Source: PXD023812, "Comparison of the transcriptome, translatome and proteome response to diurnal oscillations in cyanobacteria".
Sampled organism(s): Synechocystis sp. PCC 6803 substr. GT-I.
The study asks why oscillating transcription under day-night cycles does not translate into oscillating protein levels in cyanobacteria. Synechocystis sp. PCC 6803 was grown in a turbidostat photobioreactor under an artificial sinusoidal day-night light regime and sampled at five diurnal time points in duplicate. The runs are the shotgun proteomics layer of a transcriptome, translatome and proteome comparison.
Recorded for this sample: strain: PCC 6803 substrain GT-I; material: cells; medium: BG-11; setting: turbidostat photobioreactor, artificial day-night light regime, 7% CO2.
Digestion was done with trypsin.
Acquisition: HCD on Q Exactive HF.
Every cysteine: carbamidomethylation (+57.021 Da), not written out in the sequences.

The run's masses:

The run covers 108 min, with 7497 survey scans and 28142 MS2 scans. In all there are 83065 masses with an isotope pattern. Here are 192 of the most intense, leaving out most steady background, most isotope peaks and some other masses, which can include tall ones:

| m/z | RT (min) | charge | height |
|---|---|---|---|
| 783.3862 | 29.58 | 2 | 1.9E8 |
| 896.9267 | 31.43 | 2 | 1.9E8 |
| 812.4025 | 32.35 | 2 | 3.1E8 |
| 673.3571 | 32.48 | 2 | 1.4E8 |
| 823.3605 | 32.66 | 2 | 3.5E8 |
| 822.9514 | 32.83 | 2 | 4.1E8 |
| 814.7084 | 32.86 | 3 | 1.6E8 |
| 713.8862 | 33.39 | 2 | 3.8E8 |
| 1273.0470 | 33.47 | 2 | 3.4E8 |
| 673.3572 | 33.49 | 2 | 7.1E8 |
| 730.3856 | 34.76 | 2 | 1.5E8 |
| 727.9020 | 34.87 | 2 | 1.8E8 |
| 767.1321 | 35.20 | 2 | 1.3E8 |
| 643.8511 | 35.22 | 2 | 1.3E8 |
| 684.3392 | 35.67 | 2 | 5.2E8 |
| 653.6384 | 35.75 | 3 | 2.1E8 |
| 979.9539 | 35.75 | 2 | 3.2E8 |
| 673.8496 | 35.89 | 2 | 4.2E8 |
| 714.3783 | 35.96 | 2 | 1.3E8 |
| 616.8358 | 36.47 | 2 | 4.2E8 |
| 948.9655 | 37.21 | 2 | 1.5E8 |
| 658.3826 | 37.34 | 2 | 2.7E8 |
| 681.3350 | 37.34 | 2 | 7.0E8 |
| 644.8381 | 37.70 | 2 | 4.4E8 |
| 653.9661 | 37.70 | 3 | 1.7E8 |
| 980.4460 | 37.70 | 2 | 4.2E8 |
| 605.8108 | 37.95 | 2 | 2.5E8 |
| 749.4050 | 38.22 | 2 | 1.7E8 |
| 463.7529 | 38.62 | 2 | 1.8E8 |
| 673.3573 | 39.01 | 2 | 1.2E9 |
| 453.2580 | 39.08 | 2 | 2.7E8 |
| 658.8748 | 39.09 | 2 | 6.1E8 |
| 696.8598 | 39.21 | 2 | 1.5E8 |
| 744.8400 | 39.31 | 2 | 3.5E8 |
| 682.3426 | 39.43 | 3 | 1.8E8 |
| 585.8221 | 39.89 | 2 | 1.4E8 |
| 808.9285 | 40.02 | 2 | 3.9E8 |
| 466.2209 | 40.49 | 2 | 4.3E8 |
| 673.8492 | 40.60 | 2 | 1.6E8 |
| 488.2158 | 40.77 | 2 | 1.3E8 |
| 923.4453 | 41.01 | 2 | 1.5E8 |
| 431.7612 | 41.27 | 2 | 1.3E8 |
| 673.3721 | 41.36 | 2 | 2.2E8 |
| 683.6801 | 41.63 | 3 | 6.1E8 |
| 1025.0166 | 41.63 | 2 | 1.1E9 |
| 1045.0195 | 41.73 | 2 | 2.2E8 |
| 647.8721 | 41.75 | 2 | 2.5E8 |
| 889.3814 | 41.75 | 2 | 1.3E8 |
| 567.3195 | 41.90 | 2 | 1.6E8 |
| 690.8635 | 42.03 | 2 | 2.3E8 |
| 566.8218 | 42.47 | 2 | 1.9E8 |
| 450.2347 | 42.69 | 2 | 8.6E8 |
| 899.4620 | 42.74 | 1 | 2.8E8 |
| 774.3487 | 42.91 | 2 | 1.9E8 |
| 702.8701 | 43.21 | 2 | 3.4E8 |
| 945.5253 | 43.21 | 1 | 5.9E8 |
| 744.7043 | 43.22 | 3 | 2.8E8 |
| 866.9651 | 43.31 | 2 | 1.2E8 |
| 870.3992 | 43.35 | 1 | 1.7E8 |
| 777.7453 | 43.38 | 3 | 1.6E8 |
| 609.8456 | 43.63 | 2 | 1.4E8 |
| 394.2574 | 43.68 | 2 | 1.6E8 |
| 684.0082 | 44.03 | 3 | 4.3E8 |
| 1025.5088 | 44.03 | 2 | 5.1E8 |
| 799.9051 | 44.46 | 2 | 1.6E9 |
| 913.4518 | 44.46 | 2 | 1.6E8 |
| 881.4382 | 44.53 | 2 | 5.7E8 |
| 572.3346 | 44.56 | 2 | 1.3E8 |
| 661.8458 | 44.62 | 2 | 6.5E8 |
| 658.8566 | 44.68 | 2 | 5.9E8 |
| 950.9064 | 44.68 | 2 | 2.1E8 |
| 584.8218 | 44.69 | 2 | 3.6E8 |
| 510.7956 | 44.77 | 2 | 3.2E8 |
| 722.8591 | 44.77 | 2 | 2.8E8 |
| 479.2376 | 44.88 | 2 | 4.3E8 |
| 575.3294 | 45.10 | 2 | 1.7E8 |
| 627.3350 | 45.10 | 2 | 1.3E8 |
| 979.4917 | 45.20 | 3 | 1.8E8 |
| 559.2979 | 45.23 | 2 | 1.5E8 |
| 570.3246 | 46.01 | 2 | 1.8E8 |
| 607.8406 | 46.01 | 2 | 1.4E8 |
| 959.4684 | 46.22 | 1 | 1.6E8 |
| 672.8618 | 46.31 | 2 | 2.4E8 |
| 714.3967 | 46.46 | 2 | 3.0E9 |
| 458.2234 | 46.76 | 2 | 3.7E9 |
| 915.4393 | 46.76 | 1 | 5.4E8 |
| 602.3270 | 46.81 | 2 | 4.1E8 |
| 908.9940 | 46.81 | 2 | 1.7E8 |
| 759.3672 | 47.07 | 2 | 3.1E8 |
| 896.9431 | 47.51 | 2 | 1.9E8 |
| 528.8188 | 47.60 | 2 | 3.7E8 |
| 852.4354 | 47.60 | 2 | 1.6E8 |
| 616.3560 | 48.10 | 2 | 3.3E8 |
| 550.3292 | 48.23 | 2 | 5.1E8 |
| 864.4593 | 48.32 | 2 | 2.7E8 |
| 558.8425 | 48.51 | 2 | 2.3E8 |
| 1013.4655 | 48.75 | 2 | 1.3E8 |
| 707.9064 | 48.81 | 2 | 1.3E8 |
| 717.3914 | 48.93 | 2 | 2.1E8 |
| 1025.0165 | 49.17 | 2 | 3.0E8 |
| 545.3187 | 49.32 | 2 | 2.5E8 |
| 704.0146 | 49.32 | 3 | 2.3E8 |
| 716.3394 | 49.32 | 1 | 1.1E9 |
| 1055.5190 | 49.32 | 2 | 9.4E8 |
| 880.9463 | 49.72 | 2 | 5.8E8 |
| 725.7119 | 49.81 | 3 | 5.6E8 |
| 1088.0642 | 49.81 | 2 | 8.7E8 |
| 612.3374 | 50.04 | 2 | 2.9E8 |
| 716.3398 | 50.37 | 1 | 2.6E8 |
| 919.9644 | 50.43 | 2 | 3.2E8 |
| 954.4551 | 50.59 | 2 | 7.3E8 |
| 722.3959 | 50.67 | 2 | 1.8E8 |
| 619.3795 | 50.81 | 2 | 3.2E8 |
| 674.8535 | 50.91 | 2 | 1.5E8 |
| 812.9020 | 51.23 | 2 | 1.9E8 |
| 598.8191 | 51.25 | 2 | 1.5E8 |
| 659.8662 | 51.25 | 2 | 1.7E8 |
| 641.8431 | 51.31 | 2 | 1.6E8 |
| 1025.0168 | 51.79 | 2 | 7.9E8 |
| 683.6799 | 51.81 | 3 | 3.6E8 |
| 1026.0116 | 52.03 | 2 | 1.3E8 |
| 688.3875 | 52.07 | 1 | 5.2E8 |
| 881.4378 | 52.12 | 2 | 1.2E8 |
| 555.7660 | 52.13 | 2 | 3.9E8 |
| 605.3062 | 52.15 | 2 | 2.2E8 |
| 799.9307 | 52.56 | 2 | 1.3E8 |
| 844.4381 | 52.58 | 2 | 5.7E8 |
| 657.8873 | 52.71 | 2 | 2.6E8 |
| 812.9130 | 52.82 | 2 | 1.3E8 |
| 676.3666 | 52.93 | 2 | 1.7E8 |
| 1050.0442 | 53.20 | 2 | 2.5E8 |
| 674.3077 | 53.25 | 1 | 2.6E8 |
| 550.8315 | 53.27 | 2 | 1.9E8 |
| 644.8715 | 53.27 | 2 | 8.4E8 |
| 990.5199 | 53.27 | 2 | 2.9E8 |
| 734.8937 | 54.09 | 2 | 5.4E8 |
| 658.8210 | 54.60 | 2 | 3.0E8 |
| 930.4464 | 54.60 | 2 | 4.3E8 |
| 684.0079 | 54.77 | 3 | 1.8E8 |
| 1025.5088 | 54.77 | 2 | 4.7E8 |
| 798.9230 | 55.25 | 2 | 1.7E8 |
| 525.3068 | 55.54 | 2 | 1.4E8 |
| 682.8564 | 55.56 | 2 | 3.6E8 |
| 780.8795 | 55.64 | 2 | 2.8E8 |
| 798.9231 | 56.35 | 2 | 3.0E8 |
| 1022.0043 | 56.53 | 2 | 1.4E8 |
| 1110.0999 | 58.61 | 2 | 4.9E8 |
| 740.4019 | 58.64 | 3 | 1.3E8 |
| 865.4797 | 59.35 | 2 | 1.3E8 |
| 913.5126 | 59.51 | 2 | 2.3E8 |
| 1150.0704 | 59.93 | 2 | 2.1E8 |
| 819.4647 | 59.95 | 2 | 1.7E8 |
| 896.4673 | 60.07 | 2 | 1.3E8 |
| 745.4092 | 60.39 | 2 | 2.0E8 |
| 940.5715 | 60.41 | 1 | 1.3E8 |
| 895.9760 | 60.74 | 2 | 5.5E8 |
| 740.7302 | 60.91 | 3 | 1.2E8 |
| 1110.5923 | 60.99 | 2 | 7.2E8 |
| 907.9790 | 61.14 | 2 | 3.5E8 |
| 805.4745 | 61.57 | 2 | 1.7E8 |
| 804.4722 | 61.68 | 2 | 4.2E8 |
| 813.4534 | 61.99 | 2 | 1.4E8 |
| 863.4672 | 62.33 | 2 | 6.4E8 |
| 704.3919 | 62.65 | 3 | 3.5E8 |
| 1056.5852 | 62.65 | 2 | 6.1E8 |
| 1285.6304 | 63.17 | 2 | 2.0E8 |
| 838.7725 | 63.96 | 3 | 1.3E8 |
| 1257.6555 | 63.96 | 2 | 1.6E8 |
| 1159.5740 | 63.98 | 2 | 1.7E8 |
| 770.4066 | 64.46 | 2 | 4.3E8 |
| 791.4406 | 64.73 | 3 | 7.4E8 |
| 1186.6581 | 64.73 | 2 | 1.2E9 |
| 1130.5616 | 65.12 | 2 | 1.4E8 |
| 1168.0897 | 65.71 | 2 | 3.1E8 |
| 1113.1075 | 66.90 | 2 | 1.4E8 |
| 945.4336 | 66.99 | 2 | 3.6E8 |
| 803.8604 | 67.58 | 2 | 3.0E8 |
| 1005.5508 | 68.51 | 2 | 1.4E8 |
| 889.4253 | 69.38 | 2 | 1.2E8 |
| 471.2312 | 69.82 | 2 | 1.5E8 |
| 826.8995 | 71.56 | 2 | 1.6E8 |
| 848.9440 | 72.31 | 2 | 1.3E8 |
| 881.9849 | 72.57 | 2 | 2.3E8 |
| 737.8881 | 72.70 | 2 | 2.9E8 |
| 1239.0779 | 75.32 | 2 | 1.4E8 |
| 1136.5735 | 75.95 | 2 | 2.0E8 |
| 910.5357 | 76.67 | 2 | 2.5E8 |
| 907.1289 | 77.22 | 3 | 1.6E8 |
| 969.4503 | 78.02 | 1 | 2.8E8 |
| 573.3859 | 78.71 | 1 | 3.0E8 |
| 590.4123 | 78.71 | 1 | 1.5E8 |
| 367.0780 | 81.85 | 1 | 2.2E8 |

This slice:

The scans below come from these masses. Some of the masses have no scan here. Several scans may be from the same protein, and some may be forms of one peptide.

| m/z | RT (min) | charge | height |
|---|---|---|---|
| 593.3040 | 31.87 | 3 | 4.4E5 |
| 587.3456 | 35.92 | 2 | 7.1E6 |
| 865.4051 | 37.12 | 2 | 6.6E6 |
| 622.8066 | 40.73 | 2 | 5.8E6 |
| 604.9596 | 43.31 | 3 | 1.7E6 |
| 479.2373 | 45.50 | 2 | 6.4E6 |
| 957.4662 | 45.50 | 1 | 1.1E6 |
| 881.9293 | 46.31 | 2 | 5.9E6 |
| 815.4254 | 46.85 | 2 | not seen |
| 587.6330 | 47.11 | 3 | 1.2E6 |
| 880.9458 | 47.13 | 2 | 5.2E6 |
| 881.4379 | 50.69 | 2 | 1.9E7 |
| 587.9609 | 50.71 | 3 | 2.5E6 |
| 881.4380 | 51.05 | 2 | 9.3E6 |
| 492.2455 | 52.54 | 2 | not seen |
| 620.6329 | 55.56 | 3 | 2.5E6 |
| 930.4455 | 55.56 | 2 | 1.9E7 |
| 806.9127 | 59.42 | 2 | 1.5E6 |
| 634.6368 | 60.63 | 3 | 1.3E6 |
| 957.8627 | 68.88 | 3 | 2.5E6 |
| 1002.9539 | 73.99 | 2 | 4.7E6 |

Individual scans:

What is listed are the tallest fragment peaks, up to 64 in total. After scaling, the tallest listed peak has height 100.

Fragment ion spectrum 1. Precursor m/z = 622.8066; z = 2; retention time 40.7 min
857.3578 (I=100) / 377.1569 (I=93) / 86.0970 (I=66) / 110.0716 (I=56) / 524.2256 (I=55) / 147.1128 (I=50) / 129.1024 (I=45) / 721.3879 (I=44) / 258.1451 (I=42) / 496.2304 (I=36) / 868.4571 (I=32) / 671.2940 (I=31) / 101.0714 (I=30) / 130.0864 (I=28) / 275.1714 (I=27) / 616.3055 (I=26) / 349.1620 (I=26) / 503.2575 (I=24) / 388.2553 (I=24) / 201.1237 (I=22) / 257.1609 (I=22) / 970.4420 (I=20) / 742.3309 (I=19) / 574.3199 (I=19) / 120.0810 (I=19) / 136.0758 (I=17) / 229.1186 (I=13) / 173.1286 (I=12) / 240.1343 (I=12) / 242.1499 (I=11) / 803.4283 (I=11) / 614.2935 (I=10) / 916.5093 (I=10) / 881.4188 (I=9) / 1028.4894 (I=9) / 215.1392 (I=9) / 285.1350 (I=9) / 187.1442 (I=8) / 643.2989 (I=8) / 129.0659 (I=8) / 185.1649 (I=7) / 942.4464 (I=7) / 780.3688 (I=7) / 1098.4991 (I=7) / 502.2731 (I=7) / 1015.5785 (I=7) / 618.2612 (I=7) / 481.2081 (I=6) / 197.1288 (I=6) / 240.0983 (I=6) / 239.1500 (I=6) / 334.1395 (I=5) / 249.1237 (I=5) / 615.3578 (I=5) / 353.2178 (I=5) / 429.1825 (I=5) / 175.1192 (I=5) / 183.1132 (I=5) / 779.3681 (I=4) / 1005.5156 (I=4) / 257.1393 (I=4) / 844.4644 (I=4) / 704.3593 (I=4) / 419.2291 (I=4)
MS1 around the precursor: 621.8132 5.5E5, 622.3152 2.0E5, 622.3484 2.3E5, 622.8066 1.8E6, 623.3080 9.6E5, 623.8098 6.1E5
Ions assigned:
m/z 147.11: y1 +K
m/z 275.17: y2 +Q
m/z 388.26: y3 +I
m/z 574.32: y5 +AD
m/z 721.39: y6 +F
m/z 868.46: y7 +F
m/z 1005.52: y8 +H
m/z 503.26: y8(2+)
m/z 240.10: b2 +[-17.0265]-QQ
m/z 377.16: b3 +H
m/z 524.23: b4 +F
m/z 671.29: b5 +F
m/z 742.33: b6 +A
m/z 857.36: b7 +D
m/z 429.18: b7(2+)
m/z 970.44: b8 +I
m/z 1098.50: b9 +Q
m/z 129.10: y1-H2O
m/z 130.09: y1-NH3
m/z 257.16: y2-H2O
m/z 258.15: y2-NH3
m/z 704.36: y6-NH3
m/z 349.16: a3
m/z 496.23: a4
m/z 643.30: a5
m/z 942.45: a8
m/z 614.29: prec-NH3(2+)
m/z 201.12: int DI-CO
m/z 229.12: int DI
m/z 242.15: int IQ
m/z 257.14: int HF-CO
m/z 285.14: int HF
m/z 334.14: int FAD
m/z 481.21: int FFAD
m/z 86.10: imm. L/I
m/z 101.07: imm. Q
m/z 110.07: imm. H
m/z 120.08: imm. F
Suggested sequence: [-17.0265]-QQHFFADIQK (prob. 99%)
From: UDP-glucose 4-epimerase (slr1540, P73424)

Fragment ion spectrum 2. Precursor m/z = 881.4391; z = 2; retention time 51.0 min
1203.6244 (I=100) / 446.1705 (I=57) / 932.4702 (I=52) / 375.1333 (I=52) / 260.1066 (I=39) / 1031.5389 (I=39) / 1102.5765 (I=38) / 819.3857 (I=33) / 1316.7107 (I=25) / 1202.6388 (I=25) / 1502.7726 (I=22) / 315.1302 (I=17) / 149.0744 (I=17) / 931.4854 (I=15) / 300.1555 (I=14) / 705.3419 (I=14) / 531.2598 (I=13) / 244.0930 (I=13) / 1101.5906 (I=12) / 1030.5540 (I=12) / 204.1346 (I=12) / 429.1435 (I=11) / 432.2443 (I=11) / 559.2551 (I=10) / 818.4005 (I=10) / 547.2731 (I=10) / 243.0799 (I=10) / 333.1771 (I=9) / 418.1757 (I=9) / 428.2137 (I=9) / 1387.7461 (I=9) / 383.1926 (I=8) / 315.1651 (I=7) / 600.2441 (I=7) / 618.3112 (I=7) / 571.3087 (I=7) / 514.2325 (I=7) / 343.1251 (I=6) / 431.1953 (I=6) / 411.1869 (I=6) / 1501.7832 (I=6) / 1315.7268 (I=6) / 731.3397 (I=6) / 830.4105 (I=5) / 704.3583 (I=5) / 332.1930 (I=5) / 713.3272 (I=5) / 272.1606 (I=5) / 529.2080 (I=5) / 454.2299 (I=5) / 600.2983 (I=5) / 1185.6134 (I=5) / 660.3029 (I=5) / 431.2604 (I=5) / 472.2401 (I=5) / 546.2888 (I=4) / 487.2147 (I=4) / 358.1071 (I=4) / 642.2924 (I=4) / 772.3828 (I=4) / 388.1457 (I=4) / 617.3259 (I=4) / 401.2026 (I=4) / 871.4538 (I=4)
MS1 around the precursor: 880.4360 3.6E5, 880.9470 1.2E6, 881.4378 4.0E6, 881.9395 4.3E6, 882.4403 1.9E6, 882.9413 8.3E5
Ions assigned:
m/z 204.13: y2 +GK
m/z 332.19: y3 +Q
m/z 431.26: y4 +V
m/z 546.29: y5 +D
m/z 617.33: y6 +A
m/z 704.36: y7 +S
m/z 819.39: y8 +N[+0.9840]
m/z 932.47: y9 +I
m/z 1031.54: y10 +V
m/z 1102.58: y11 +A
m/z 1203.62: y12 +T
m/z 1316.71: y13 +I
m/z 1387.75: y14 +A
m/z 1502.77: y15 +D
m/z 260.11: b2 +MQ
m/z 375.13: b3 +D
m/z 446.17: b4 +A
m/z 559.26: b5 +I
m/z 660.30: b6 +T
m/z 731.34: b7 +A
m/z 830.41: b8 +V
m/z 315.17: y3-NH3
m/z 600.30: y6-NH3
m/z 1185.61: y12-H2O
m/z 243.08: b2-NH3
m/z 358.11: b3-NH3
m/z 429.14: b4-NH3
m/z 642.29: b6-H2O
m/z 713.33: b7-H2O
m/z 418.18: a4
m/z 531.26: a5
m/z 244.09: int QD
m/z 272.16: int TAV
m/z 300.16: int DAI
m/z 315.13: int QDA
m/z 401.20: int DAIT
m/z 428.21: int QDAI
Suggested sequence: MQDAITAVIN[+0.9840]SADVQGK (prob. 50%); else MQDAITAVINSADVQ[+0.9840]GK (prob. 45%)
Positional isomers that this scan does not fully resolve.
From: Allophycocyanin beta chain (apcB, Q01952)

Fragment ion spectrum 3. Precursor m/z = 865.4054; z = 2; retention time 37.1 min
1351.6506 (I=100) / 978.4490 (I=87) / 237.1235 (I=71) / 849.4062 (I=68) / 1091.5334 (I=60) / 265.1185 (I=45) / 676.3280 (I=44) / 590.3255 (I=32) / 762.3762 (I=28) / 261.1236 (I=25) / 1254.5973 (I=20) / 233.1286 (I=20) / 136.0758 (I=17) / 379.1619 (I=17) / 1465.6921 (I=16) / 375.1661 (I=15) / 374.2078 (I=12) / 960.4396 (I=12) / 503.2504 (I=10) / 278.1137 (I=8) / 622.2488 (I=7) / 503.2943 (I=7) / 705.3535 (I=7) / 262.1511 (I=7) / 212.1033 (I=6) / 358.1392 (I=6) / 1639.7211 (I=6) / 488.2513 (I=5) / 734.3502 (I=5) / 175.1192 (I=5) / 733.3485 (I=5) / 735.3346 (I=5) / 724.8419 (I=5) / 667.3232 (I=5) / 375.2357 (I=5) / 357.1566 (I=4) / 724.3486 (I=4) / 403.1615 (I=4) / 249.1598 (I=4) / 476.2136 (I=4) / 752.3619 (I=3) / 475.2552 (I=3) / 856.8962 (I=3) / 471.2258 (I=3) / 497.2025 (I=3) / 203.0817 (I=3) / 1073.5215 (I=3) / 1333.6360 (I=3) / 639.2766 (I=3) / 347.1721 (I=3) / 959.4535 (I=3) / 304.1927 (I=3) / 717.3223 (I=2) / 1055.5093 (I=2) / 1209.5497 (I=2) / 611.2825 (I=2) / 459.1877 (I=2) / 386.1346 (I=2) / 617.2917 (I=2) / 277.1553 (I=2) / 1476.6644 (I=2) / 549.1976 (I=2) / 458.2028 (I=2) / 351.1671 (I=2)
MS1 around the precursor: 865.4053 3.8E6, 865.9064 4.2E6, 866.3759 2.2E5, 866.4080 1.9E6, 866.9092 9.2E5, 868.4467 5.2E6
Ions assigned:
m/z 175.12: y1 +R
m/z 262.15: y2 +S
m/z 375.24: y3 +L
m/z 503.29: y5 +GA
m/z 590.33: y6 +S
m/z 705.35: y7 +D
m/z 762.38: y8 +G
m/z 849.41: y9 +S
m/z 978.45: y10 +E
m/z 1091.53: y11 +L
m/z 1254.60: y12 +Y
m/z 1351.65: y13 +P
m/z 676.33: y13(2+)
m/z 1465.69: y14 +N
m/z 733.35: y14(2+)
m/z 265.12: b2 +TY
m/z 379.16: b3 +N
m/z 476.21: b4 +P
m/z 639.28: b5 +Y
m/z 752.36: b6 +L
m/z 960.44: y10-H2O
m/z 1073.52: y11-H2O
m/z 1333.64: y13-H2O
m/z 667.32: y13-H2O(2+)
m/z 724.35: y14-H2O(2+)
m/z 724.84: y14-NH3(2+)
m/z 458.20: b4-H2O
m/z 459.19: b4-NH3
m/z 622.25: b5-NH3
m/z 734.35: b6-H2O
m/z 735.33: b6-NH3
m/z 237.12: a2
m/z 351.17: a3
m/z 611.28: a5
m/z 856.90: prec-NH3(2+)
m/z 212.10: int NP
m/z 233.13: int PY-CO
m/z 249.16: int YL-CO
m/z 261.12: int PY
m/z 277.16: int YL
m/z 278.11: int YN
m/z 374.21: int PYL
m/z 375.17: int YNP
m/z 488.25: int NPYL
m/z 503.25: int PYLE
m/z 136.08: imm. Y
Suggested sequence: TYNPYLESGDSGALSR (prob. 99%)
From: Slr1908 protein (slr1908, P73103)

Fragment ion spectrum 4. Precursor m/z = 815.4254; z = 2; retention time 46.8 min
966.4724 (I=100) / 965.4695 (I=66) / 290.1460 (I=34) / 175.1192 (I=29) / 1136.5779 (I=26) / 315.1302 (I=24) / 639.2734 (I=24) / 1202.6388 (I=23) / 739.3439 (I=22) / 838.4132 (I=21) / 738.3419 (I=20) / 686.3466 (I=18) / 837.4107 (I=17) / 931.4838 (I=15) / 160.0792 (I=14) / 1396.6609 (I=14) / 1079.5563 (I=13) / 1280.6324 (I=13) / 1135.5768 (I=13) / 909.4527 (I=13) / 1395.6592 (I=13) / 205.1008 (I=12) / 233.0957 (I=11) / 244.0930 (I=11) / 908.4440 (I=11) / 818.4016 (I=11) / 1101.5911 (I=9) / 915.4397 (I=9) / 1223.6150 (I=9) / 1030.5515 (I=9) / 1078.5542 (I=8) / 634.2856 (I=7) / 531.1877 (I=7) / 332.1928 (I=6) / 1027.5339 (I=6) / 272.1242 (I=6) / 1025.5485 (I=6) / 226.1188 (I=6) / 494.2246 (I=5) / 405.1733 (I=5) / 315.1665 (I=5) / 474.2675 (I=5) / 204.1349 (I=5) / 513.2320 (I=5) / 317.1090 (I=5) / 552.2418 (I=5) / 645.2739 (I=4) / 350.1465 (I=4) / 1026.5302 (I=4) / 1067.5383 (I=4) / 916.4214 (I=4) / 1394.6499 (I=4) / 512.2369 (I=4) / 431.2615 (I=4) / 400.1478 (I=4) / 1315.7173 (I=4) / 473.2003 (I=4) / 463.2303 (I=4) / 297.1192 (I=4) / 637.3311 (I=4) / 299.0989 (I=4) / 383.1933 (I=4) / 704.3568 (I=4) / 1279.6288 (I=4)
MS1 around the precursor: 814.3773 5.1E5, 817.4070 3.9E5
Ions assigned:
m/z 204.13: y2 +GK
m/z 332.19: y3 +Q
m/z 431.26: y4 +V
m/z 704.36: y7 +SAD
m/z 818.40: y8 +N
m/z 931.48: y9 +I
m/z 1030.55: y10 +V
m/z 1101.59: y11 +A
m/z 1202.64: y12 +T
m/z 1315.72: y13 +I
m/z 244.09: b2 +QD
m/z 315.13: b3 +A
m/z 315.17: y3-NH3
m/z 686.35: y7-H2O
m/z 297.12: b3-H2O
m/z 512.24: b5-NH3
m/z 1067.54: b11-NH3
Suggested sequence: QDAITAVINSADVQGK (prob. 99%)
From: Allophycocyanin beta chain (apcB, Q01952)

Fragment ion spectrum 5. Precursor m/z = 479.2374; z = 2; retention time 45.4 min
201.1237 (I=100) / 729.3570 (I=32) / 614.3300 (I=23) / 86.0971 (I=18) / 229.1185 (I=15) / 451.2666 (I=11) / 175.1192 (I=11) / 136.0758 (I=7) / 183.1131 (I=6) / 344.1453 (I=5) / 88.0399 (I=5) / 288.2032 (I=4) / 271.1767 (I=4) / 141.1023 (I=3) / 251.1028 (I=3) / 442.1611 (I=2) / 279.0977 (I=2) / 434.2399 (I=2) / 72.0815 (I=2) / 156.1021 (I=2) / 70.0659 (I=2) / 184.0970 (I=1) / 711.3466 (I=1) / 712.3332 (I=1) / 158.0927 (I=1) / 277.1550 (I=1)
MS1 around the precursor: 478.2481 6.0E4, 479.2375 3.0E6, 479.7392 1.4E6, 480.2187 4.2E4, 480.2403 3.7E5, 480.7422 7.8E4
Ions assigned:
m/z 175.12: y1 +R
m/z 288.20: y2 +L
m/z 451.27: y3 +Y
m/z 614.33: y4 +Y
m/z 729.36: y5 +D
m/z 229.12: b2 +DL
m/z 344.15: b3 +D
m/z 158.09: y1-NH3
m/z 271.18: y2-NH3
m/z 434.24: y3-NH3
m/z 711.35: y5-H2O
m/z 712.33: y5-NH3
m/z 88.04: a1
m/z 201.12: a2
m/z 251.10: int DY-CO
m/z 277.16: int YL
m/z 279.10: int DY
m/z 442.16: int DYY
m/z 86.10: imm. L/I
m/z 136.08: imm. Y
Suggested sequence: DLDYYLR (prob. 99%)
From: Allophycocyanin beta chain (apcB, Q01952)

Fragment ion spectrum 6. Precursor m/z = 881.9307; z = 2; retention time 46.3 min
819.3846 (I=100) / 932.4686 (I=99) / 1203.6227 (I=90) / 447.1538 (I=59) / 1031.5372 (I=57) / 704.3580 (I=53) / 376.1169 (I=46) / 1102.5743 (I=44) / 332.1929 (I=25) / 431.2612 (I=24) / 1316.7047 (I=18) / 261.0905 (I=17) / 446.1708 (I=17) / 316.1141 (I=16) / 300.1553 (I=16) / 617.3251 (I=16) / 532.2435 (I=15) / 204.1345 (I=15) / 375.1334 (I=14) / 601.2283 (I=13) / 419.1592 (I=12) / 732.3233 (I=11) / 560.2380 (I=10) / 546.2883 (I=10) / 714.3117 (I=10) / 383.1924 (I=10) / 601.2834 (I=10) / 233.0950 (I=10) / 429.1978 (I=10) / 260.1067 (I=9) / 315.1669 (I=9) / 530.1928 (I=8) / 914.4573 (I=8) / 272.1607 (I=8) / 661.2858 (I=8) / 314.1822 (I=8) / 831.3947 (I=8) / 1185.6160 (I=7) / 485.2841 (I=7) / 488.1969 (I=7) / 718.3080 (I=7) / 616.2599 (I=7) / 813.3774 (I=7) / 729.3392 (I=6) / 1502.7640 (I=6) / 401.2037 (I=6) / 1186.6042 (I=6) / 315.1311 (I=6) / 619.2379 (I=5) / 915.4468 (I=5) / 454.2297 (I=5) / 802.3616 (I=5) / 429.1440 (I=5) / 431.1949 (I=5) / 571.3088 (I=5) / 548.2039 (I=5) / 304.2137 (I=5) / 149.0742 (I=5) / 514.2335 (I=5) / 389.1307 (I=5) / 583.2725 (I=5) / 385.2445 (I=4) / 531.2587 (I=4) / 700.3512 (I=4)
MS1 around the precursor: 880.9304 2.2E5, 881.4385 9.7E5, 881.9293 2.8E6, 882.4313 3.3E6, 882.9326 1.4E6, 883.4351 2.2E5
Against scan 4, this peptide measures about 133.01 Da heavier. The peaks in common include that scan's y2, y3, y4 and y7.
Ions assigned:
m/z 204.13: y2 +GK
m/z 332.19: y3 +Q
m/z 431.26: y4 +V
m/z 546.29: y5 +D
m/z 617.33: y6 +A
m/z 704.36: y7 +S
m/z 819.38: y8 +N[+0.9840]
m/z 932.47: y9 +I
m/z 1031.54: y10 +V
m/z 1102.57: y11 +A
m/z 1203.62: y12 +T
m/z 1316.70: y13 +I
m/z 1502.76: y15 +DA
m/z 261.09: b2 +MQ[+0.9840]
m/z 376.12: b3 +D
m/z 447.15: b4 +A
m/z 560.24: b5 +I
m/z 661.29: b6 +T
m/z 732.32: b7 +A
m/z 831.39: b8 +V
m/z 314.18: y3-H2O
m/z 315.17: y3-NH3
m/z 802.36: y8-NH3
m/z 914.46: y9-H2O
m/z 915.45: y9-NH3
m/z 1185.62: y12-H2O
m/z 1186.60: y12-NH3
m/z 429.14: b4-H2O
m/z 714.31: b7-H2O
m/z 813.38: b8-H2O
m/z 233.10: a2
m/z 419.16: a4
m/z 532.24: a5
m/z 272.16: int TAV
m/z 300.16: int DAI
m/z 316.11: int Q[+0.9840]DA
m/z 385.24: int ITAV
m/z 389.13: int N[+0.9840]SAD
m/z 401.20: int DAIT
m/z 429.20: int Q[+0.9840]DAI
Suggested sequence: MQ[+0.9840]DAITAVIN[+0.9840]SADVQGK (prob. 95%)
From: Allophycocyanin beta chain (apcB, Q01952)

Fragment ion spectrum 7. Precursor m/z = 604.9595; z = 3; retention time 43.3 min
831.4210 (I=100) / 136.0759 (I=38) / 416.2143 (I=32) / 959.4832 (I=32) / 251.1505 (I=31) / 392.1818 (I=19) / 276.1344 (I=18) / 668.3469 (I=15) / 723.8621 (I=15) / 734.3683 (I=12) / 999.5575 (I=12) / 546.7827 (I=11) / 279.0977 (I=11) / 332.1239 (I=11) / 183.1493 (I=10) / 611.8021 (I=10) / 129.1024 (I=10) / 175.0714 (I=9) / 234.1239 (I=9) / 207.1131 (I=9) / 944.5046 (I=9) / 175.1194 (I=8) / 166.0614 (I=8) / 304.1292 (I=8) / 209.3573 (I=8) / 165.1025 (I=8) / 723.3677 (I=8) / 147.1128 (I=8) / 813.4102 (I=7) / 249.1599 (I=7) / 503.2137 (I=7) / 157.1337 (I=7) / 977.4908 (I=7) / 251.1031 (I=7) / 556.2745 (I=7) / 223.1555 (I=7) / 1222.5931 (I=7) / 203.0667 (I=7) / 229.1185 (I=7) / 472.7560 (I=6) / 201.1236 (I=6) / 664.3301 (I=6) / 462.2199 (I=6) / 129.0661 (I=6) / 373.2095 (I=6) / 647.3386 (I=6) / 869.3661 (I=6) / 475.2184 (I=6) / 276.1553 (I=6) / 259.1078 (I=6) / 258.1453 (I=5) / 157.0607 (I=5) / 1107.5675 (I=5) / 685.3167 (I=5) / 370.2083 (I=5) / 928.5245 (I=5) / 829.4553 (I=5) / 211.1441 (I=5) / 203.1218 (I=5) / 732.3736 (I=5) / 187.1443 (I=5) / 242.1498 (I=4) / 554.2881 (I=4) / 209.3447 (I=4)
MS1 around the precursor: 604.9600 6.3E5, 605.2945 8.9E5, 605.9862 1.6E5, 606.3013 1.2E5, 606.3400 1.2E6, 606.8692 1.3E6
Ions assigned:
m/z 147.11: y1 +K
m/z 276.16: y2 +E
m/z 462.22: y4 +GE
m/z 647.34: y6 +GK
m/z 734.37: y7 +S
m/z 831.42: y8 +P
m/z 416.21: y8(2+)
m/z 944.50: y9 +L
m/z 472.76: y9(2+)
m/z 1107.57: y10 +Y
m/z 554.29: y10(2+)
m/z 1222.59: y11 +D
m/z 611.80: y11(2+)
m/z 668.35: y12(2+) +L
m/z 732.37: y13(2+) +Q
m/z 203.07: b2 +N[+0.9840]S
m/z 869.37: b7
m/z 129.10: y1-H2O
m/z 258.15: y2-H2O
m/z 813.41: y8-H2O
m/z 723.37: y13-H2O(2+)
m/z 723.86: y13-NH3(2+)
m/z 332.12: b3-H2O
m/z 175.07: a2
m/z 183.15: int LP-CO
m/z 201.12: int LD-CO
m/z 211.14: int LP
m/z 229.12: int LD
m/z 242.15: int QL
m/z 251.10: int DY-CO
m/z 276.13: int FQ
m/z 279.10: int DY
m/z 370.21: int PSGK
m/z 392.18: int LDY
m/z 556.27: int PSGKGE
m/z 136.08: imm. Y
Suggested sequence: N[+0.9840]SFQLDYLPSGKGEEK (prob. 98%)
From: UDP-glucose 4-epimerase (slr1540, P73424)

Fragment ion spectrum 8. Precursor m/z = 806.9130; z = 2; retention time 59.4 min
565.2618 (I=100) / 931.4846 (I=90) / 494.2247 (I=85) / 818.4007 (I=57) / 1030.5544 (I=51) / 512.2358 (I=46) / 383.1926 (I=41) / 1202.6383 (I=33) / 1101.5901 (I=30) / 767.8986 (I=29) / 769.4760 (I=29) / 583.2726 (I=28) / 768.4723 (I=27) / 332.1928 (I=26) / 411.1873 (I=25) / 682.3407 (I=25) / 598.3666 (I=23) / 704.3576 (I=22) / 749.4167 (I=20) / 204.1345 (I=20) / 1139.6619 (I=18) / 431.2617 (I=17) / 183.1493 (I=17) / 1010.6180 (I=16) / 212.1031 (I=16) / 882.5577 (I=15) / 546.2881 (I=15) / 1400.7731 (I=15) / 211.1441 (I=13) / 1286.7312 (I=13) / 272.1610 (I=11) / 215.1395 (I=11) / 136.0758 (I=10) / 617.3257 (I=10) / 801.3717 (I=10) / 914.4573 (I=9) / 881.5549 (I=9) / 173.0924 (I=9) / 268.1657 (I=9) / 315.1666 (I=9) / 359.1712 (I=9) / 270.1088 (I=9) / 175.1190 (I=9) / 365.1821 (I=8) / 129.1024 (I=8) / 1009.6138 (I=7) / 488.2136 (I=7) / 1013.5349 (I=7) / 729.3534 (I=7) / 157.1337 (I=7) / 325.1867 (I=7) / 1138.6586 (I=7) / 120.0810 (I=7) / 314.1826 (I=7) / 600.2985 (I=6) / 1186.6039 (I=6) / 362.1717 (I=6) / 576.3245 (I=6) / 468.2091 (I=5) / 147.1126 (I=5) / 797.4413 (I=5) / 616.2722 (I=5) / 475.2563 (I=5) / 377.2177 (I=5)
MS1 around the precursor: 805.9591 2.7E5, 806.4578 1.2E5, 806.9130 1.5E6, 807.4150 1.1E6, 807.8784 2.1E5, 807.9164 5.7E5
Relative to scan 4, this peptide measures about 17.02 Da lighter. Shared peaks include scan 4's y3, y4, y7, y8, y9, y10, y11 and y12.
Ions assigned:
m/z 147.11: y1 +K
m/z 204.13: y2 +G
m/z 332.19: y3 +Q
m/z 431.26: y4 +V
m/z 546.29: y5 +D
m/z 617.33: y6 +A
m/z 704.36: y7 +S
m/z 818.40: y8 +N
m/z 931.48: y9 +I
m/z 1030.55: y10 +V
m/z 1101.59: y11 +A
m/z 1202.64: y12 +T
m/z 411.19: b4
m/z 512.24: b5 +T
m/z 583.27: b6 +A
m/z 682.34: b7 +V
m/z 129.10: y1-H2O
m/z 314.18: y3-H2O
m/z 315.17: y3-NH3
m/z 600.30: y6-NH3
m/z 801.37: y8-NH3
m/z 914.46: y9-NH3
m/z 1013.53: y10-NH3
m/z 494.22: b5-H2O
m/z 565.26: b6-H2O
m/z 270.11: a3
m/z 383.19: a4
m/z 173.09: int TA
m/z 215.14: int IT
m/z 272.16: int TAV
Suggested sequence: [-17.0265]-QDAITAVINSADVQGK (prob. 99%)
From: Allophycocyanin beta chain (apcB, Q01952)
Probable co-eluting peptide: IPNFEQLGLPNIVR/2 at m/z 805.46, with y1 175.12, b2 211.14, b3 325.19, y5 598.37, b6 729.35, y7 768.47, y8 881.55, y9 1009.61, y10 1138.66

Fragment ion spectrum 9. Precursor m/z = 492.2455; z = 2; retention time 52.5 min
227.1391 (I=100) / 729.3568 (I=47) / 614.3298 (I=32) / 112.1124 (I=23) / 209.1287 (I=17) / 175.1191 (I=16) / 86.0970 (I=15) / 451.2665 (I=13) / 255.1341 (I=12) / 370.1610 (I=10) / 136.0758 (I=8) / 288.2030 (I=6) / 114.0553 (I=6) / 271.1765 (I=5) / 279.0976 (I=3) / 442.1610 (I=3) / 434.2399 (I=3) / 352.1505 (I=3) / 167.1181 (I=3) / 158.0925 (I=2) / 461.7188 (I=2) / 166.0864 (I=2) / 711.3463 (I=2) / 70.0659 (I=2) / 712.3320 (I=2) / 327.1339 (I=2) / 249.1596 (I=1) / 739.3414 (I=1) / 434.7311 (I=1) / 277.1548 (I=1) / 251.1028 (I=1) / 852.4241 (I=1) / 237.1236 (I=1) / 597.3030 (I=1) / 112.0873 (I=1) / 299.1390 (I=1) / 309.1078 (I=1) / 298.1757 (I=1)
Compared with scan 5, this peptide measures about 26.02 Da heavier. Shared peaks include that scan's y1, y2, y3, y4 and y5. Moved by the same mass: that scan's b2 to 255.13, b3 to 370.16.
Ions assigned:
m/z 175.12: y1 +R
m/z 288.20: y2 +L
m/z 451.27: y3 +Y
m/z 614.33: y4 +Y
m/z 729.36: y5 +D
m/z 255.13: b2 +[+26.0157]-DL
m/z 370.16: b3 +D
m/z 158.09: y1-NH3
m/z 271.18: y2-NH3
m/z 434.24: y3-NH3
m/z 597.30: y4-NH3
m/z 711.35: y5-H2O
m/z 712.33: y5-NH3
m/z 237.12: b2-H2O
m/z 352.15: b3-H2O
m/z 114.06: a1
m/z 227.14: a2
m/z 249.16: int YL-CO
m/z 251.10: int DY-CO
m/z 277.15: int YL
m/z 279.10: int DY
m/z 299.14: int YY-CO
m/z 327.13: int YY
m/z 442.16: int DYY
m/z 86.10: imm. L/I
m/z 112.09: imm. R-NH3
m/z 136.08: imm. Y
Suggested sequence: [+26.0157]-DLDYYLR (prob. 70%)
From: Allophycocyanin beta chain (apcB, Q01952), if the peptide is right

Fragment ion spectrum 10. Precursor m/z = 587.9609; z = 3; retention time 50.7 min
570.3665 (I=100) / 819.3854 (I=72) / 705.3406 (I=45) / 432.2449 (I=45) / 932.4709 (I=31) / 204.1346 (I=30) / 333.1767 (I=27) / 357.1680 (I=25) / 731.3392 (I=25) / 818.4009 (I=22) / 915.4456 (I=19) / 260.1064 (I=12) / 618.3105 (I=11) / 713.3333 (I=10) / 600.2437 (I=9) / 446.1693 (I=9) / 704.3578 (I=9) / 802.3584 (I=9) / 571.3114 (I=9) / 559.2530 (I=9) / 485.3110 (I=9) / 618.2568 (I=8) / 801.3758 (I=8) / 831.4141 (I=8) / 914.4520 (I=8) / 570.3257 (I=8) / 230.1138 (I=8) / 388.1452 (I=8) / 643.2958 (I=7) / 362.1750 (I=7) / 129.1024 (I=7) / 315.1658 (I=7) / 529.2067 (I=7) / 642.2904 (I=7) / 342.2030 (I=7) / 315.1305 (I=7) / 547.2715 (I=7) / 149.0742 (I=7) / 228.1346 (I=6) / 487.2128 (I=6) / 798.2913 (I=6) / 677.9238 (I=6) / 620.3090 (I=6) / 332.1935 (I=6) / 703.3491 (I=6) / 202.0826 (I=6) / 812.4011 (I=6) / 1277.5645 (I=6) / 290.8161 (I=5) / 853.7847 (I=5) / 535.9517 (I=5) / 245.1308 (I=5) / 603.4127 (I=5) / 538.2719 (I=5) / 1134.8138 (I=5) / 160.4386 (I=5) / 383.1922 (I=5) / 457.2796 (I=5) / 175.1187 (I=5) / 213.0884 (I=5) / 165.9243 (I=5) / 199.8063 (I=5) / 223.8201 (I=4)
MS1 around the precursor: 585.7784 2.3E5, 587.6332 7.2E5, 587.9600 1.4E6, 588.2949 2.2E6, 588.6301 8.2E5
Compared with scan 6, this peptide measures about 0.99 Da lighter. Recurring here: that scan's y2, y8 and y9. Shifted by that mass: scan 6's b2 to 260.11, b4 to 446.17, b5 to 559.25, b7 to 731.34.
Ions assigned:
m/z 204.13: y2 +GK
m/z 333.18: y3 +Q[+0.9840]
m/z 432.24: y4 +V
m/z 547.27: y5 +D
m/z 618.31: y6 +A
m/z 705.34: y7 +S
m/z 819.39: y8 +N
m/z 932.47: y9 +I
m/z 260.11: b2 +MQ
m/z 446.17: b4 +DA
m/z 559.25: b5 +I
m/z 731.34: b7 +TA
m/z 129.10: y1-H2O
m/z 315.17: y3-H2O
m/z 801.38: y8-H2O
m/z 802.36: y8-NH3
m/z 914.45: y9-H2O
m/z 915.45: y9-NH3
m/z 642.29: b6-H2O
m/z 713.33: b7-H2O
m/z 812.40: b8-H2O
m/z 703.35: a7
m/z 202.08: int NS
m/z 228.13: int IN
m/z 315.13: int QDA
m/z 388.15: int NSAD
Suggested sequence: MQDAITAVINSADVQ[+0.9840]GK (prob. 98%)
From: Allophycocyanin beta chain (apcB, Q01952)

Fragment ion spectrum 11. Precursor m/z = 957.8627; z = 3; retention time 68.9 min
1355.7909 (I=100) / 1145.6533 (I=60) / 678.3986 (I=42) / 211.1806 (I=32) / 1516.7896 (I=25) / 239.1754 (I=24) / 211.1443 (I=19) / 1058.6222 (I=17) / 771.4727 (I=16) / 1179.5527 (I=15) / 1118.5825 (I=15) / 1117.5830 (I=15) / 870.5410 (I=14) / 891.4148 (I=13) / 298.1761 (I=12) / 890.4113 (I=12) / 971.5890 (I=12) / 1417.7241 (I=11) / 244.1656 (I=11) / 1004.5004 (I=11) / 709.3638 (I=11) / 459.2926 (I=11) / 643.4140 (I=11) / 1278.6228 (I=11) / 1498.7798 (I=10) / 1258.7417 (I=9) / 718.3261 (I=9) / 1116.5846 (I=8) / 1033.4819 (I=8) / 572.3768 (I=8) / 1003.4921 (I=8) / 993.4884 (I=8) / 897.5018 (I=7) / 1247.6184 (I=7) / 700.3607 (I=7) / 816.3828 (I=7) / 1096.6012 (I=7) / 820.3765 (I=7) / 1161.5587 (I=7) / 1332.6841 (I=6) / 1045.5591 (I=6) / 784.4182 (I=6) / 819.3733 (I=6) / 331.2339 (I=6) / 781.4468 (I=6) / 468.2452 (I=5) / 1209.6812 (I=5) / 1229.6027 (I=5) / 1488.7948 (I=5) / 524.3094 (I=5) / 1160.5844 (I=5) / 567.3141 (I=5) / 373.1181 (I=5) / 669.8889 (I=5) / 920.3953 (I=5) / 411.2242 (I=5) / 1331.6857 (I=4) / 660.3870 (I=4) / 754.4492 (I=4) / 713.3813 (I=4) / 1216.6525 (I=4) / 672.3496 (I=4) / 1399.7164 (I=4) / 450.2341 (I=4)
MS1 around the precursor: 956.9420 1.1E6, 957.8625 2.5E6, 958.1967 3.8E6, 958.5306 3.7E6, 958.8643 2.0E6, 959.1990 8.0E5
Ions assigned:
m/z 331.23: y3 +AIK
m/z 459.29: y4 +Q
m/z 572.38: y5 +I
m/z 643.41: y6 +A
m/z 771.47: y7 +Q
m/z 870.54: y8 +V
m/z 971.59: y9 +T
m/z 1058.62: y10 +S
m/z 1145.65: y11 +S
m/z 1258.74: y12 +I
m/z 1355.79: y13 +P
m/z 678.40: y13(2+)
m/z 754.45: b7
m/z 1160.58: b10 +T[+27.9949]YN
m/z 1247.62: b11 +S
m/z 1417.72: b13 +LG
m/z 709.36: b13(2+)
m/z 1516.79: b14 +V
m/z 669.89: y13-NH3(2+)
m/z 672.35: b12-NH3(2+)
m/z 1399.72: b13-H2O
m/z 700.36: b13-H2O(2+)
m/z 1498.78: b14-H2O
m/z 211.14: int PI
m/z 298.18: int PIS
Suggested sequence: VLNGLKET[+27.9949]YNSLGVPISSTVQAIQAIK (prob. 45%); else [+27.9949]-VLNGLKETYNSLGVPISSTVQAIQAIK (prob. 30%); else VLNGLKETYNS[+27.9949]LGVPISSTVQAIQAIK (prob. 10%)
Positional isomers that this scan does not fully resolve.
From: Allophycocyanin beta chain (apcB, Q01952)

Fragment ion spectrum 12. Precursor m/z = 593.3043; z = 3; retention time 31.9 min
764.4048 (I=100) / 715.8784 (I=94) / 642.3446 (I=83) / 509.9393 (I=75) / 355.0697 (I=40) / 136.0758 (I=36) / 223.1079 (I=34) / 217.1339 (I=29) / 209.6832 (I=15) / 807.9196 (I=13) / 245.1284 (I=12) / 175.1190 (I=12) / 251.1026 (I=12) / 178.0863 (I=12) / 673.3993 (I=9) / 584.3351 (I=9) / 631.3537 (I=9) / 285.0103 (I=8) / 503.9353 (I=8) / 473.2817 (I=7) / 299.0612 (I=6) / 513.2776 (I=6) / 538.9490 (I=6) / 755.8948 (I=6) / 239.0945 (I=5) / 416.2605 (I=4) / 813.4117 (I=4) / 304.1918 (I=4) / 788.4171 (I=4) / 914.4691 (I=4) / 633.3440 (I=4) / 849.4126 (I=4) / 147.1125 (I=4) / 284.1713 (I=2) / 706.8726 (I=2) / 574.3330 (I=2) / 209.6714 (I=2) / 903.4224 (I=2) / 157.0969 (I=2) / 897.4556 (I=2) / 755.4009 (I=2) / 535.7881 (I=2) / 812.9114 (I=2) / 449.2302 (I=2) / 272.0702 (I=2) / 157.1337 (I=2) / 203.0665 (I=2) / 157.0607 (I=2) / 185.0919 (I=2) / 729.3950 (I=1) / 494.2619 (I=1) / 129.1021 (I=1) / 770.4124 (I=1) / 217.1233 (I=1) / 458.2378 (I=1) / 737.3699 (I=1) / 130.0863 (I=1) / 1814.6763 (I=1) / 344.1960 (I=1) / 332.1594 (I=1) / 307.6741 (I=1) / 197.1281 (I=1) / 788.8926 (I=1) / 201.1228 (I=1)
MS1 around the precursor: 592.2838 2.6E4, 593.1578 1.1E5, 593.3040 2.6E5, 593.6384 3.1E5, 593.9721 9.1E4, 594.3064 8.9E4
Ions assigned:
m/z 175.12: y1 +R
m/z 416.26: y4 +GAL
m/z 473.28: y5 +G
m/z 574.33: y6 +T
m/z 631.35: y7 +G
m/z 914.47: y10 +GPE
m/z 535.79: y11(2+) +R
m/z 642.34: y13(2+) +VN
m/z 715.88: y14(2+) +F
m/z 764.40: y15(2+) +P
m/z 509.94: y15(3+)
m/z 807.92: y16(2+) +S
m/z 538.95: y16(3+)
m/z 251.10: b2 +YS
m/z 633.34: y13-H2O(2+)
m/z 706.87: y14-H2O(2+)
m/z 755.40: y15-H2O(2+)
m/z 755.89: y15-NH3(2+)
m/z 223.11: a2
m/z 157.10: int SP-CO
m/z 185.09: int SP
m/z 217.13: int PF-CO
m/z 245.13: int PF
m/z 332.16: int SPF
m/z 344.20: int PFV
m/z 458.24: int PFVN
m/z 136.08: imm. Y
Suggested sequence: YSPFVNRGPEGTGGALR (prob. 99%)
From: Slr1908 protein (slr1908, P73103)

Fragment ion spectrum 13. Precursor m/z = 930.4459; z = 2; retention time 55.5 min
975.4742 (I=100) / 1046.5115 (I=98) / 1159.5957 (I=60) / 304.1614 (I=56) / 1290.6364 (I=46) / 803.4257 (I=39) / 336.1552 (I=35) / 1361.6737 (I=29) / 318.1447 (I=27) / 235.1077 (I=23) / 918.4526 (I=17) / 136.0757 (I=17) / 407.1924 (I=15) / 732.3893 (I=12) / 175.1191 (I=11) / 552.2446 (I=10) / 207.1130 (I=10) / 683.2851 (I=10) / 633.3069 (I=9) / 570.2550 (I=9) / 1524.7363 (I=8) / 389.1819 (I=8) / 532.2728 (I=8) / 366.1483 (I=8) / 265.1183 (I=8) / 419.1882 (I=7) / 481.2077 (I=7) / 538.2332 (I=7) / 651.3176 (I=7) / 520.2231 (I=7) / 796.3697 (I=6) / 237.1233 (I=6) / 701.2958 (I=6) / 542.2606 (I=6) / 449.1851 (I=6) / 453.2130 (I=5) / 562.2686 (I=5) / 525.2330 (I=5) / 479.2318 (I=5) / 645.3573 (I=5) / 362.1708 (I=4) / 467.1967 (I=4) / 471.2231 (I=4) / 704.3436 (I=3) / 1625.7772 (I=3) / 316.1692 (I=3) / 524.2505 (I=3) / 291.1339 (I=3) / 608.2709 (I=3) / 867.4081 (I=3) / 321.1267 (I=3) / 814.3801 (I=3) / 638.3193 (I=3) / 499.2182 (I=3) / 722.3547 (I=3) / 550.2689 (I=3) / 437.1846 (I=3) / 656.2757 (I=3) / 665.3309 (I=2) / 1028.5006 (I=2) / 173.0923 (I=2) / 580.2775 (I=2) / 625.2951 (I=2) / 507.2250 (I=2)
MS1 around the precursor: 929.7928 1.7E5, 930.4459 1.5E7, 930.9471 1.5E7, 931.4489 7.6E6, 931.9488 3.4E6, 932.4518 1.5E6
Ions assigned:
m/z 175.12: y1 +R
m/z 304.16: y2 +E
m/z 419.19: y3 +D
m/z 532.27: y4 +L
m/z 645.36: y5 +I
m/z 732.39: y6 +S
m/z 803.43: y7 +A
m/z 918.45: y8 +D
m/z 975.47: y9 +G
m/z 1046.51: y10 +A
m/z 1159.60: y11 +L
m/z 1290.64: y12 +M
m/z 1361.67: y13 +A
m/z 1524.74: y14 +Y
m/z 1625.78: y15 +T
m/z 235.11: b2 +YA
m/z 336.16: b3 +T
m/z 499.22: b4 +Y
m/z 570.26: b5 +A
m/z 701.30: b6 +M
m/z 814.38: b7 +L
m/z 479.23: y9-H2O(2+)
m/z 1028.50: y10-H2O
m/z 318.14: b3-H2O
m/z 481.21: b4-H2O
m/z 552.24: b5-H2O
m/z 683.29: b6-H2O
m/z 796.37: b7-H2O
m/z 867.41: b8-H2O
m/z 207.11: a2
m/z 471.22: a4
m/z 542.26: a5
m/z 173.09: int AT
m/z 237.12: int TY-CO
m/z 265.12: int TY
m/z 316.17: int AML
m/z 366.15: int YAM
m/z 407.19: int ATYA
m/z 467.20: int TYAM
m/z 136.08: imm. Y
Suggested sequence: YATYAMLAGDASILDER (prob. 99%)
From: Allophycocyanin beta chain (apcB, Q01952)

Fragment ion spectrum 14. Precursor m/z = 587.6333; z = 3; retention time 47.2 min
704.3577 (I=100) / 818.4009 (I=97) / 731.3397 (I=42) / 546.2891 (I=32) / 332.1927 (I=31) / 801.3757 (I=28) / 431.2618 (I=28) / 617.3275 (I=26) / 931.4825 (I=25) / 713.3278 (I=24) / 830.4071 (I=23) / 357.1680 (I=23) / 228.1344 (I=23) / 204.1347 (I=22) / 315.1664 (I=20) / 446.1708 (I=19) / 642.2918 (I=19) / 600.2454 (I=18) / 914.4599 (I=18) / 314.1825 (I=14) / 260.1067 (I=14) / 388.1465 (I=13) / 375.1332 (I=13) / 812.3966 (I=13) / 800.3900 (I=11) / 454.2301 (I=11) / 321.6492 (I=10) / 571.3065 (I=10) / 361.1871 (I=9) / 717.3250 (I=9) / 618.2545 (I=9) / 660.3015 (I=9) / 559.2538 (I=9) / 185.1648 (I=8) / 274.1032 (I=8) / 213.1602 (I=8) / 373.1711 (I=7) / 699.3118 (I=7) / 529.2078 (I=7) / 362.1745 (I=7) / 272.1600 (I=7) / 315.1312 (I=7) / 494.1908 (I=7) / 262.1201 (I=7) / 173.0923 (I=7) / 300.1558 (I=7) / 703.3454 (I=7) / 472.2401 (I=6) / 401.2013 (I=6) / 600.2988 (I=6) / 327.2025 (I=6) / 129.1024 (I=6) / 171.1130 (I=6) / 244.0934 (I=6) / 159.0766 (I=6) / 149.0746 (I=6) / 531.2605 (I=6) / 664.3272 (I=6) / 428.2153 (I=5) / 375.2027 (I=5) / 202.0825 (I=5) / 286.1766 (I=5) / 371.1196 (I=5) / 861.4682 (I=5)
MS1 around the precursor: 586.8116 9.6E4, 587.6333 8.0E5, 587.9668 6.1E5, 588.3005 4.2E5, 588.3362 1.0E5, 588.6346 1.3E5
Compared with scan 10, the neutral mass is about 0.98 Da lighter. Recurring here: scan 10's b2, b4, b5, b7 and y2. Moved by the same mass: that scan's y3 to 332.19, y4 to 431.26, y5 to 546.29, y6 to 617.33, y7 to 704.36.
Ions assigned:
m/z 204.13: y2 +GK
m/z 332.19: y3 +Q
m/z 431.26: y4 +V
m/z 546.29: y5 +D
m/z 617.33: y6 +A
m/z 704.36: y7 +S
m/z 818.40: y8 +N
m/z 931.48: y9 +I
m/z 260.11: b2 +MQ
m/z 375.13: b3 +D
m/z 446.17: b4 +A
m/z 559.25: b5 +I
m/z 660.30: b6 +T
m/z 731.34: b7 +A
m/z 830.41: b8 +V
m/z 129.10: y1-H2O
m/z 314.18: y3-H2O
m/z 315.17: y3-NH3
m/z 600.30: y6-NH3
m/z 800.39: y8-H2O
m/z 801.38: y8-NH3
m/z 914.46: y9-NH3
m/z 642.29: b6-H2O
m/z 713.33: b7-H2O
m/z 812.40: b8-H2O
m/z 531.26: a5
m/z 703.35: a7
m/z 159.08: int SA
m/z 171.11: int AV
m/z 173.09: int TA
m/z 185.16: int VI-CO
m/z 202.08: int NS
m/z 213.16: int VI
m/z 228.13: int IN
m/z 244.09: int QD
m/z 272.16: int TAV
m/z 274.10: int SAD
m/z 286.18: int AIT
m/z 300.16: int DAI
m/z 315.13: int QDA
m/z 327.20: int VIN
m/z 373.17: int SADV
m/z 388.15: int NSAD
m/z 401.20: int DAIT
m/z 428.22: int QDAI
Suggested sequence: MQDAITAVINSADVQGK (prob. 99%)
From: Allophycocyanin beta chain (apcB, Q01952)

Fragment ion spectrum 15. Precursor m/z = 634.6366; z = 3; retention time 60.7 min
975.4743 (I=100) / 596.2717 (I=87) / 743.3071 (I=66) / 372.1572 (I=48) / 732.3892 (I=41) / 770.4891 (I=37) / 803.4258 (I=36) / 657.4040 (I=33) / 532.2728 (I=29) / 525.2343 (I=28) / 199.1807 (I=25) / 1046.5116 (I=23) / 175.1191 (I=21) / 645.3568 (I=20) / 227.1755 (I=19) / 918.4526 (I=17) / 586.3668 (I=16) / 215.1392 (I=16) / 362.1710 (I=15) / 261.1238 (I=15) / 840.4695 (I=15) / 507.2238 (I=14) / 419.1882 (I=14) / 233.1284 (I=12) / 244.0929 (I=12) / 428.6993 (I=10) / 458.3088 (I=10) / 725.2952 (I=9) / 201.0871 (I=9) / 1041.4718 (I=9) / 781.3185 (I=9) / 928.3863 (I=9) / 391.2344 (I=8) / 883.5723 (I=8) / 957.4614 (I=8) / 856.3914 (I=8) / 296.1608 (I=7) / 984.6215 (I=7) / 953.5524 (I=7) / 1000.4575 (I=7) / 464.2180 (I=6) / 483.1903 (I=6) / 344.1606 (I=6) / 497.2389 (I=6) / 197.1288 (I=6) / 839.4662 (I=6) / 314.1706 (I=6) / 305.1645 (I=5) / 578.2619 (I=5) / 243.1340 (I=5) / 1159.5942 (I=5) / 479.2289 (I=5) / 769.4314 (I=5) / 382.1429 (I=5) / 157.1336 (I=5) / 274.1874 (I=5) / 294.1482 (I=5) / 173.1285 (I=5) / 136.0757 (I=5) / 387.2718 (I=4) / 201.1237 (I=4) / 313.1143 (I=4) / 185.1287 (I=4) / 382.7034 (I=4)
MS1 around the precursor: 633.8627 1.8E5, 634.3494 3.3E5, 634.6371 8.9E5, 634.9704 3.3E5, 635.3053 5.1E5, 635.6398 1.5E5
Relative to scan 13, this peptide measures about 42.01 Da heavier. The peaks in common include scan 13's y4, y5, y6, y7, y8, y9, y10 and y11. Shifted by that mass: scan 13's b6 to 743.31, b7 to 856.39.
Ions assigned:
m/z 175.12: y1 +R
m/z 419.19: y3 +DE
m/z 532.27: y4 +L
m/z 645.36: y5 +I
m/z 732.39: y6 +S
m/z 803.43: y7 +A
m/z 918.45: y8 +D
m/z 975.47: y9 +G
m/z 1046.51: y10 +A
m/z 1159.59: y11 +L
m/z 261.12: b2 +[+26.0157]-YA
m/z 362.17: b3 +T
m/z 525.23: b4 +Y
m/z 596.27: b5 +A
m/z 743.31: b6 +M[+15.9949]
m/z 856.39: b7 +L
m/z 957.46: y9-H2O
m/z 344.16: b3-H2O
m/z 507.22: b4-H2O
m/z 578.26: b5-H2O
m/z 725.30: b6-H2O
m/z 233.13: a2
m/z 497.24: a4
m/z 157.13: int LA-CO
m/z 173.13: int SI-CO
m/z 185.13: int LA
m/z 199.18: int IL-CO
m/z 201.12: int SI
m/z 227.18: int IL
m/z 244.09: int AGD
m/z 382.14: int YAM[+15.9949]
m/z 483.19: int TYAM[+15.9949]
m/z 136.08: imm. Y
Suggested sequence: [+26.0157]-YATYAM[+15.9949]LAGDASILDER (prob. 80%)
From: Allophycocyanin beta chain (apcB, Q01952), if the peptide is right

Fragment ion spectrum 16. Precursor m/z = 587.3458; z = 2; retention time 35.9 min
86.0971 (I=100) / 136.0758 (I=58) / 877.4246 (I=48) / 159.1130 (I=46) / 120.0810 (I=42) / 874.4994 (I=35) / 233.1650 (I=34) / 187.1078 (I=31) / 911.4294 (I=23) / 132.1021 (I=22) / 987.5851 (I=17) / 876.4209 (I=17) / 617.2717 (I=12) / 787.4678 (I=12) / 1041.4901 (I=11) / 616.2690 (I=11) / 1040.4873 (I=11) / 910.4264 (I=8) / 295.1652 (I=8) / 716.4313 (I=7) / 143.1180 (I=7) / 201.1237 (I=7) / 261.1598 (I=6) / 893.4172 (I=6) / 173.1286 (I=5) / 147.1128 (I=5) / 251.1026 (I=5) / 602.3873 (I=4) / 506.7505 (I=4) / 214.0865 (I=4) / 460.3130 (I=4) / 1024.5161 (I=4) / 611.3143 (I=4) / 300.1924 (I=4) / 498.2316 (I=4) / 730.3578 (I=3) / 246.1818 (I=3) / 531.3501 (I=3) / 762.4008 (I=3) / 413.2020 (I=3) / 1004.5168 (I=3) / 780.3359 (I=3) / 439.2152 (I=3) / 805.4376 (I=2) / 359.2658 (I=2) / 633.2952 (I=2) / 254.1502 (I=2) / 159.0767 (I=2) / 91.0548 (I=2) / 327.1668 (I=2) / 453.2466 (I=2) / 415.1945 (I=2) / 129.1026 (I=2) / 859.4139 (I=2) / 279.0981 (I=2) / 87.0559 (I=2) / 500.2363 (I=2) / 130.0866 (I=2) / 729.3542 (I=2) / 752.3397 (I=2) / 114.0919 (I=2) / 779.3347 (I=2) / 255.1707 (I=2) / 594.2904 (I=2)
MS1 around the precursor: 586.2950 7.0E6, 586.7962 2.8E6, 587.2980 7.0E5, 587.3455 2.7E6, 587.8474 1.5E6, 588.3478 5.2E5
Ions assigned:
m/z 147.11: y1 +K
m/z 246.18: y2 +V
m/z 359.27: y3 +I
m/z 460.31: y4 +T
m/z 531.35: y5 +A
m/z 602.39: y6 +A
m/z 716.43: y7 +N
m/z 787.47: y8 +A
m/z 874.50: y9 +S
m/z 987.59: y10 +I
m/z 187.11: b2 +SV
m/z 300.19: b3 +I
m/z 129.10: y1-H2O
m/z 130.09: y1-NH3
m/z 159.11: a2
m/z 159.08: int SA
m/z 173.13: int IS-CO
m/z 201.12: int IS
m/z 86.10: imm. L/I
m/z 87.06: imm. N
Suggested sequence: SVISANAATIVK (prob. 99%)
From: Allophycocyanin beta chain (apcB, Q01952)

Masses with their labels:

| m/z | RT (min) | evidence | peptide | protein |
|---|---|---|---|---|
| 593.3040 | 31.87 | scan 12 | YSPFVNRGPEGTGGALR | Slr1908 protein (P73103) |
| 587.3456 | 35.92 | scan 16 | SVISANAATIVK | apcB |
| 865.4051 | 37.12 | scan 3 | TYNPYLESGDSGALSR | Slr1908 protein (P73103) |
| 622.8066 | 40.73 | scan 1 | [-17.0265]-QQHFFADIQK | UDP-glucose 4-epimerase (P73424) |
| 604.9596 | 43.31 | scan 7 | N[+0.9840]SFQLDYLPSGKGEEK | UDP-glucose 4-epimerase (P73424) |
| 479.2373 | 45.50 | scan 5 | DLDYYLR | apcB |
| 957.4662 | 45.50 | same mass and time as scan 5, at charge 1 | DLDYYLR | apcB |
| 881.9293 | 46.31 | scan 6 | MQ[+0.9840]DAITAVIN[+0.9840]SADVQGK | apcB |
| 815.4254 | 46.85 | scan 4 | QDAITAVINSADVQGK | apcB |
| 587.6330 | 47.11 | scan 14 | MQDAITAVINSADVQGK | apcB |
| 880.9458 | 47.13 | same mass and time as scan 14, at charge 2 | MQDAITAVINSADVQGK | apcB |
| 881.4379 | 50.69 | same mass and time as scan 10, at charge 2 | MQDAITAVINSADVQ[+0.9840]GK | apcB |
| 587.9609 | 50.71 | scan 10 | MQDAITAVINSADVQ[+0.9840]GK | apcB |
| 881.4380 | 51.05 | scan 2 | MQDAITAVIN[+0.9840]SADVQGK (site uncertain) | apcB |
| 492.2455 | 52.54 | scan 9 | [+26.0157]-DLDYYLR (uncertain) | apcB, if the peptide is right |
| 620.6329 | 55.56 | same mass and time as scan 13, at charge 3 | YATYAMLAGDASILDER | apcB |
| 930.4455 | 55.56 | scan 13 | YATYAMLAGDASILDER | apcB |
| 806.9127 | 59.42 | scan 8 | [-17.0265]-QDAITAVINSADVQGK | apcB |
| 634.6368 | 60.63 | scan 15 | [+26.0157]-YATYAM[+15.9949]LAGDASILDER (uncertain) | apcB, if the peptide is right |
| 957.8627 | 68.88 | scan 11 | VLNGLKET[+27.9949]YNSLGVPISSTVQAIQAIK (site uncertain) | apcB |
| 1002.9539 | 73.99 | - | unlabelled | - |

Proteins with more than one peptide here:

- Scans 1 and 7: 2 peptides of UDP-glucose 4-epimerase (slr1540, P73424). These scans cover residues 255-264 and 283-298 of its 311 residues.
- Scans 2, 4, 5, 6, 8, 10, 11, 13, 14 and 16: 6 peptides of Allophycocyanin beta chain (apcB, Q01952). These scans cover residues 1-17, 42-53 and 84-134 of its 161 residues. Scans 9 and 15 may belong here too.
- Scans 3 and 12: 2 peptides of Slr1908 protein (slr1908, P73103). These scans cover residues 317-332 and 336-352 of its 591 residues.